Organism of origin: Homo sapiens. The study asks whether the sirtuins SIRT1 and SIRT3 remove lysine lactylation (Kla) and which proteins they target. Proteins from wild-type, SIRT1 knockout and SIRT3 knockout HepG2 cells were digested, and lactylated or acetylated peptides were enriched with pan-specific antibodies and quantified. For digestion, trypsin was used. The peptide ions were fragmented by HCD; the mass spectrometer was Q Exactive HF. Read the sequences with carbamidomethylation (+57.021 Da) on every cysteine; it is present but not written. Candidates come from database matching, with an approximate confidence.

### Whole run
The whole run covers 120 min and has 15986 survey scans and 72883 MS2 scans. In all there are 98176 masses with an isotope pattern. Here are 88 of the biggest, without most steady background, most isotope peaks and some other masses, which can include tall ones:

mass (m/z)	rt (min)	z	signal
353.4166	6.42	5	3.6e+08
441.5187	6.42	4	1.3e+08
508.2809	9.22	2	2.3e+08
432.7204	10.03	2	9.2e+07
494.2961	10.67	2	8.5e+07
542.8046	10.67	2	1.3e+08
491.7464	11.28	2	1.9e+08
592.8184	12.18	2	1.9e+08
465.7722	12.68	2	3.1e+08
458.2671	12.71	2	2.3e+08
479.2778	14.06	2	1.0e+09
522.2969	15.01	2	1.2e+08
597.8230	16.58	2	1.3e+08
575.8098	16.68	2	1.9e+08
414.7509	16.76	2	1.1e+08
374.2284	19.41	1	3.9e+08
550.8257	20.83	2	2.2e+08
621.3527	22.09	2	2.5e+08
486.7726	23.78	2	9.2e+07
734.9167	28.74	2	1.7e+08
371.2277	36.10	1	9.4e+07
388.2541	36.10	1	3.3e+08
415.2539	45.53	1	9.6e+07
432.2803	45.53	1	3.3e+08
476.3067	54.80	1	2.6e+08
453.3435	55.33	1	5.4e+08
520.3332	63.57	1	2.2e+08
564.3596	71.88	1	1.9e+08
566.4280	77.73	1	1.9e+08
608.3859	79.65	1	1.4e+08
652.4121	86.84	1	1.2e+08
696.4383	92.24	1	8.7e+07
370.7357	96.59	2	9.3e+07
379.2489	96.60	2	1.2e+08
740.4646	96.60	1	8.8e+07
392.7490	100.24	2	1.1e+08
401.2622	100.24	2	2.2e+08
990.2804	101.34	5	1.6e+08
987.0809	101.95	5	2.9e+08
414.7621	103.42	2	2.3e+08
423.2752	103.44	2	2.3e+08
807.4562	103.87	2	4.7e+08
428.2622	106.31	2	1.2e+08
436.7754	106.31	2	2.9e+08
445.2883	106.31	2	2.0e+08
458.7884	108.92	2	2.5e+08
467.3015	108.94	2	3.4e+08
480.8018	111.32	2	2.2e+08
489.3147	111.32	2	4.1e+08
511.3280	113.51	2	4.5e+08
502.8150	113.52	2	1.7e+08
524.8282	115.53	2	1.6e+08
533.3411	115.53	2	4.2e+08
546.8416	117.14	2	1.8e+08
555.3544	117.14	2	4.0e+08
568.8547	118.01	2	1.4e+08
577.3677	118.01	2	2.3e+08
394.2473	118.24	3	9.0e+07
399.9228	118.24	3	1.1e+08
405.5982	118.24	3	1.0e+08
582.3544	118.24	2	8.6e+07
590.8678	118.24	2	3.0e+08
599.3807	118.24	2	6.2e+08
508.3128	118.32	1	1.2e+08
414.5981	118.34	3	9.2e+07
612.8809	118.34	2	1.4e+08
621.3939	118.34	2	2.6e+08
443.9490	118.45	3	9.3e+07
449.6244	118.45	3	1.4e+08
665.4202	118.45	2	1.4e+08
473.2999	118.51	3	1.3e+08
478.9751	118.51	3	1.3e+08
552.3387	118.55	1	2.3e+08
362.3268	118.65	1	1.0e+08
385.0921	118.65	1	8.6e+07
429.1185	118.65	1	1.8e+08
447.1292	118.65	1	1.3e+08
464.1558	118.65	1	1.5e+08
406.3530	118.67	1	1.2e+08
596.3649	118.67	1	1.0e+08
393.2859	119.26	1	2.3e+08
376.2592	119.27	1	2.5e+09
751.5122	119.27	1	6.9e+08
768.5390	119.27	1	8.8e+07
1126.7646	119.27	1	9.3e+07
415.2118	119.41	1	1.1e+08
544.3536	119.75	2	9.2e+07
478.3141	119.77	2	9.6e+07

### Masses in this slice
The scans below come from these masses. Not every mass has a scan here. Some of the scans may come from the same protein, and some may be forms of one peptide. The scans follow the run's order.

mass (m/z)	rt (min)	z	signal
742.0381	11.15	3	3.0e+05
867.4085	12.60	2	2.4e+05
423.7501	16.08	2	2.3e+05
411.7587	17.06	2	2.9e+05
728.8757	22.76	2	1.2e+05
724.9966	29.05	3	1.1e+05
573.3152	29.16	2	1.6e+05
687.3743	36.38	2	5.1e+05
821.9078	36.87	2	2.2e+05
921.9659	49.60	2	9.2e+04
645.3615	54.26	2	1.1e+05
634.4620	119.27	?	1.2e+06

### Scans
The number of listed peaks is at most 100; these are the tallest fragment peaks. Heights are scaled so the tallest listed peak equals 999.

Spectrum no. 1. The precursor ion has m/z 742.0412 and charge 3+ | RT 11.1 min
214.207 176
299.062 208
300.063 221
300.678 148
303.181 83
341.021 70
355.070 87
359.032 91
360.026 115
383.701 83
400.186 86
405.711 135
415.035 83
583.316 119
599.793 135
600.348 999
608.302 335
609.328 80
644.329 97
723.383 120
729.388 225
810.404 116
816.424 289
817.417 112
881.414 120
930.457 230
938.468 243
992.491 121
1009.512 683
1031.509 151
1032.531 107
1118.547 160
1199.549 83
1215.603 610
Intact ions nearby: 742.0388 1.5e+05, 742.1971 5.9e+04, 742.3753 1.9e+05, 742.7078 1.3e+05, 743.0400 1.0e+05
Peaks accounted for:
- 303.181: y2
- 600.348: y4
- 300.678: y4²⁺
- 729.388: y5
- 816.424: y6
- 930.457: y7
- 1031.509: y8
- 1118.547: y9
- 1215.603: y10
- 608.302: y10²⁺
- 609.328: b6
- 723.383: b7
- 810.404: b8
- 405.711: b8²⁺
- 938.468: b9
- 1009.512: b10
- 583.316: y4-NH3
- 599.793: y10-NH3²⁺
- 992.491: b10-NH3
- 400.186: internal-PSTN
Candidate: KPPTANNSQAPSTNSEPK[Lactyl]QR (confidence 0.90)
From: Serine/threonine-protein kinase tousled-like 1 (TLK1, Q9UKI8)

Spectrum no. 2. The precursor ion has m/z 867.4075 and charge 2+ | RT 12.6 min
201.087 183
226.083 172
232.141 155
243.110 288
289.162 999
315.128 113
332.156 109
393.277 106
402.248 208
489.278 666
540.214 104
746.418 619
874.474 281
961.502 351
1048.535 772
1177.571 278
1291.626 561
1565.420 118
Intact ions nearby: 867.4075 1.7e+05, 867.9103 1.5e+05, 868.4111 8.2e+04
Peaks accounted for:
- 232.141: y2
- 289.162: y3
- 402.248: y4
- 489.278: y5
- 746.418: y7
- 874.474: y8
- 961.502: y9
- 1048.535: y10
- 1177.571: y11
- 1291.626: y12
- 201.087: b2
- 315.128: b3
- 540.214: b5-NH3
- 243.110: internal-NQ
Candidate: AENQNESSQGK[Lactyl]SIGGR (confidence 0.90)
From: Serine/threonine-protein kinase tousled-like 1 (TLK1, Q9UKI8)

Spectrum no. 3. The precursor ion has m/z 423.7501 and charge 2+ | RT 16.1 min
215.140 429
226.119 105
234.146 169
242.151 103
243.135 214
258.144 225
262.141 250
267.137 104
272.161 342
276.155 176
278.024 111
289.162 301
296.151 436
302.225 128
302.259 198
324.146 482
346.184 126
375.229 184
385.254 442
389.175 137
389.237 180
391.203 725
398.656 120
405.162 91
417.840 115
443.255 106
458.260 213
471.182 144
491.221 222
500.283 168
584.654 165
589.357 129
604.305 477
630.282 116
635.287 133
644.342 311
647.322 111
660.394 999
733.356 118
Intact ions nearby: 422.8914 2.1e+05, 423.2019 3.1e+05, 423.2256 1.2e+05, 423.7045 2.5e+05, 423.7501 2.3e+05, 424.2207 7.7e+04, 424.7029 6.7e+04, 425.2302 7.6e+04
Peaks accounted for:
- 276.155: y2
- 389.237: y3
- 589.357: y4
- 660.394: y5
- 258.144: b3
- 458.260: b4
Candidate: SVAK[Lactyl]LEK (confidence 0.75) / none of these (confidence 0.25)
From: Isoform 2 of Tropomyosin alpha-3 chain (TPM3, P06753-2) (or a close relative), if the peptide is right

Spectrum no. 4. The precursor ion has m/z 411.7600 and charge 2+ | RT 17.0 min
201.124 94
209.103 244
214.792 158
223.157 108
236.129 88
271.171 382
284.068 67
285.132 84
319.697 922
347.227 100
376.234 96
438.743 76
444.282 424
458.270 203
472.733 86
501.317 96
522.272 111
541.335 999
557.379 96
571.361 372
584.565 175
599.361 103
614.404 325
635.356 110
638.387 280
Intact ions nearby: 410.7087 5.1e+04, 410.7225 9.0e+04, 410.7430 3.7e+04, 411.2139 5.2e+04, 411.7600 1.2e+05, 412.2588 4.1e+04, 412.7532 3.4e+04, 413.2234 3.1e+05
Peaks accounted for:
- 347.227: y2
- 444.282: y3
- 541.335: y4
- 271.171: y4²⁺
- 638.387: y5
- 319.697: y5²⁺
- 201.124: y1-H2O
Candidate: LAPPPKK[Lactyl] (confidence 0.45) / LAPPPK[Lactyl]K (confidence 0.40)
Too few site-determining ions to place the modification firmly.
From: Astrocytic phosphoprotein PEA-15 (PEA15, Q15121)

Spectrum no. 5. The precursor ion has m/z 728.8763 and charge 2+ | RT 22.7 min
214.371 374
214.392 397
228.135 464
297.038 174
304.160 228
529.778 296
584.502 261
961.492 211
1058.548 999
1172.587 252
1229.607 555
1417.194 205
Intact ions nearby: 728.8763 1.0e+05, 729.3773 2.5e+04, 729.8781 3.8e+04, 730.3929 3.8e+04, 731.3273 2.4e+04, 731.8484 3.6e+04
Peaks accounted for:
- 304.160: y2
- 961.492: y8
- 1058.548: y9
- 529.778: y9²⁺
- 1172.587: y10
- 1229.607: y11
- 228.135: b2
Candidate: VQGNPGGK[Lactyl]TLEER (confidence 0.40) / none of these (confidence 0.60)
From: Lipoma-preferred partner (LPP, Q93052), if the peptide is right

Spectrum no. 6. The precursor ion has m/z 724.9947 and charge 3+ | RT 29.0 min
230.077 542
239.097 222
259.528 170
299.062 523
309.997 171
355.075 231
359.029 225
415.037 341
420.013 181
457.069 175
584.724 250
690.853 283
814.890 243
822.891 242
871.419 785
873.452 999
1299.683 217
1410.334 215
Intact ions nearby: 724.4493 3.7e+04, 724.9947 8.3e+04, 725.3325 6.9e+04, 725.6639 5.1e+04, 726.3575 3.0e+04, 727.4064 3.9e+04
Peaks accounted for:
- 873.452: y6
- 822.891: y13²⁺
- 871.419: y14²⁺
- 230.077: b2
Candidate: NDSDPTYGQQGHPNTWK[Lactyl]R (confidence 0.35) / none of these (confidence 0.65)
From: Lipoma-preferred partner (LPP, Q93052), if the peptide is right

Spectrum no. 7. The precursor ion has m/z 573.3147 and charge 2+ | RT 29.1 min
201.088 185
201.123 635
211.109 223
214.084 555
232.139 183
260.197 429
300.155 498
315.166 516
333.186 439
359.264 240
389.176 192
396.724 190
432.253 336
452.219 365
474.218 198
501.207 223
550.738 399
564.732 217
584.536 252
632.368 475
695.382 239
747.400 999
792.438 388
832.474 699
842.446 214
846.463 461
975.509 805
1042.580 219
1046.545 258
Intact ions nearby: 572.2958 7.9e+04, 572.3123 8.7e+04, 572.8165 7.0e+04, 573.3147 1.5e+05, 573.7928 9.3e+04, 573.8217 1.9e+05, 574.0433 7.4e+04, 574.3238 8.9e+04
Peaks accounted for:
- 232.139: y2
- 333.186: y3
- 432.253: y4
- 632.368: y5
- 747.400: y6
- 846.463: y7
- 975.509: y8
- 1046.545: y9
- 300.155: b3
- 201.088: internal-AE
- 201.123: internal-VT
Candidate: VAEVDK[Lactyl]VTGR (confidence 0.90)
From: Small ribosomal subunit protein eS21 (RPS21, P63220)

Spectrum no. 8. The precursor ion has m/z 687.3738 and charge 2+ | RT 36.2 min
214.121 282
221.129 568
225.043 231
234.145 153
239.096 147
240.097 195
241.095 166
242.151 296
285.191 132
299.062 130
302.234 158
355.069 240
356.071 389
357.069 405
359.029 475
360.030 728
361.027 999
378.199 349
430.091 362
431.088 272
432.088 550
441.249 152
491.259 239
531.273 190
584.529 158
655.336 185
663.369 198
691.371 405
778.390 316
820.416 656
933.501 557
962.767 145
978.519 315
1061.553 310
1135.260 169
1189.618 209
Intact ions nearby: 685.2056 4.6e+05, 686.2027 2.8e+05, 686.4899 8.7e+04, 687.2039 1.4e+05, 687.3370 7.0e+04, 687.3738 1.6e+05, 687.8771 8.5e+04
Peaks accounted for:
- 491.259: y4
- 691.371: y5
- 820.416: y6
- 933.501: y7
- 1061.553: y8
- 1189.618: y10
- 242.151: b3
- 441.249: b5
Candidate: ALGAQIEK[Lactyl]TTNR (confidence 0.90)
From: Splicing regulator SDE2 (SDE2, Q6IQ49)

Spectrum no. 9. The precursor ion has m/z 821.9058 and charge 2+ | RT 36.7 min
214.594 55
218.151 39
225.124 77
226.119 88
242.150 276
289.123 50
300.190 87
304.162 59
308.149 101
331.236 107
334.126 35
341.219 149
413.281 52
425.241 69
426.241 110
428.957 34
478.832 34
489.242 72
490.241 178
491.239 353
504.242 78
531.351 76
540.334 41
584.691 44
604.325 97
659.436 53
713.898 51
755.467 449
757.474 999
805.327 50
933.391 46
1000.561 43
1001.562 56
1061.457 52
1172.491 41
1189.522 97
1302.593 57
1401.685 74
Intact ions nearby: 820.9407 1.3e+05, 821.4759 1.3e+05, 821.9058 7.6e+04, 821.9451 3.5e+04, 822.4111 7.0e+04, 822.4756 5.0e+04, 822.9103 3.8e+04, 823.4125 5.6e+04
Peaks accounted for:
- 304.162: y2
- 504.242: y4
- 805.327: y7
- 933.391: y8
- 1061.457: y9
- 1189.522: y10
- 1302.593: y11
- 242.150: b2
- 341.219: b3
- 1172.491: y10-NH3
- 225.124: b2-NH3
Candidate: IQVLQQQADDAEER (confidence 0.99)
From: Isoform 2 of Tropomyosin alpha-3 chain (TPM3, P06753-2) (or a close relative)

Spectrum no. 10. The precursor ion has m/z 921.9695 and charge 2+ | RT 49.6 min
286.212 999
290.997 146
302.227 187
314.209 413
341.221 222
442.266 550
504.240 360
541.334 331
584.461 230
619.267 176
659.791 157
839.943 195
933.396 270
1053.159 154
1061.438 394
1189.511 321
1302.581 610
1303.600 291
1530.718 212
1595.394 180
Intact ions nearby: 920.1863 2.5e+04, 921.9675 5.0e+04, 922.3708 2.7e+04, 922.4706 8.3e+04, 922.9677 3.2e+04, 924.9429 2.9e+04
Compared with scan 9, this peptide measures about 200.13 Da heavier. The peaks in common include that scan's y4, y8, y9, y10 and y11. Moved by the same mass: scan 9's b3 to 541.334 (b4 here).
Peaks accounted for:
- 504.240: y4
- 619.267: y5
- 933.396: y8
- 1061.438: y9
- 1189.511: y10
- 1302.581: y11
- 314.209: b2
- 442.266: b3
- 541.334: b4
- 286.212: a2
- 341.221: internal-IQV
Candidate: K[Lactyl]IQVLQQQADDAEER (confidence 0.75) / none of these (confidence 0.25)
From: Isoform 2 of Tropomyosin alpha-3 chain (TPM3, P06753-2) (or a close relative), if the peptide is right

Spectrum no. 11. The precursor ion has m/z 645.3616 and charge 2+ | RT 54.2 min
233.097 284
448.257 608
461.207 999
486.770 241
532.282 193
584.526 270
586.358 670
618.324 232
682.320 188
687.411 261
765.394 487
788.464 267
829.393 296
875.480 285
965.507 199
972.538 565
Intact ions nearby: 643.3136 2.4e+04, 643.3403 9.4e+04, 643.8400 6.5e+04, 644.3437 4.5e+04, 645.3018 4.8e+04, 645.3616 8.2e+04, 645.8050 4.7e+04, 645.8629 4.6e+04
Peaks accounted for:
- 586.358: y5
- 687.411: y6
- 788.464: y7
- 875.480: y8
- 972.538: y9
- 486.770: y9²⁺
Candidate: IGFPSTTPAK[Lactyl]AK (confidence 0.35) / none of these (confidence 0.65)
From: CAP-Gly domain-containing linker protein 1 (CLIP1, P30622), if the peptide is right

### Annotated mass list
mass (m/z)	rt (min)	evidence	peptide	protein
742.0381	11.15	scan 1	KPPTANNSQAPSTNSEPK[Lactyl]QR	TLK1
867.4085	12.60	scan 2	AENQNESSQGK[Lactyl]SIGGR	TLK1
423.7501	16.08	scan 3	SVAK[Lactyl]LEK (uncertain)	TPM3 (or a close relative), if the peptide is right
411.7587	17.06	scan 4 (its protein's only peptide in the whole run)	LAPPPKK[Lactyl] (site uncertain)	PEA15 (rests on one peptide)
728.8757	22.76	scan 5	VQGNPGGK[Lactyl]TLEER (only a guess)	LPP, if the peptide is right
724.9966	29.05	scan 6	NDSDPTYGQQGHPNTWK[Lactyl]R (only a guess)	LPP, if the peptide is right
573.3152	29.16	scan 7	VAEVDK[Lactyl]VTGR	RPS21
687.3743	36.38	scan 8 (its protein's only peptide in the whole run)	ALGAQIEK[Lactyl]TTNR	SDE2 (rests on one peptide)
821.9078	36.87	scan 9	IQVLQQQADDAEER	TPM3 (or a close relative)
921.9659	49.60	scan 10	K[Lactyl]IQVLQQQADDAEER (uncertain)	TPM3 (or a close relative), if the peptide is right
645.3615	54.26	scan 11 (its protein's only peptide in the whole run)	IGFPSTTPAK[Lactyl]AK (only a guess)	CLIP1, if the peptide is right (rests on one peptide)
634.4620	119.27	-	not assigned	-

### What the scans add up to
- Scans 1 and 2: 2 peptides of Serine/threonine-protein kinase tousled-like 1 (TLK1, Q9UKI8). These scans cover residues 127-142 and 350-369 of its 766 residues.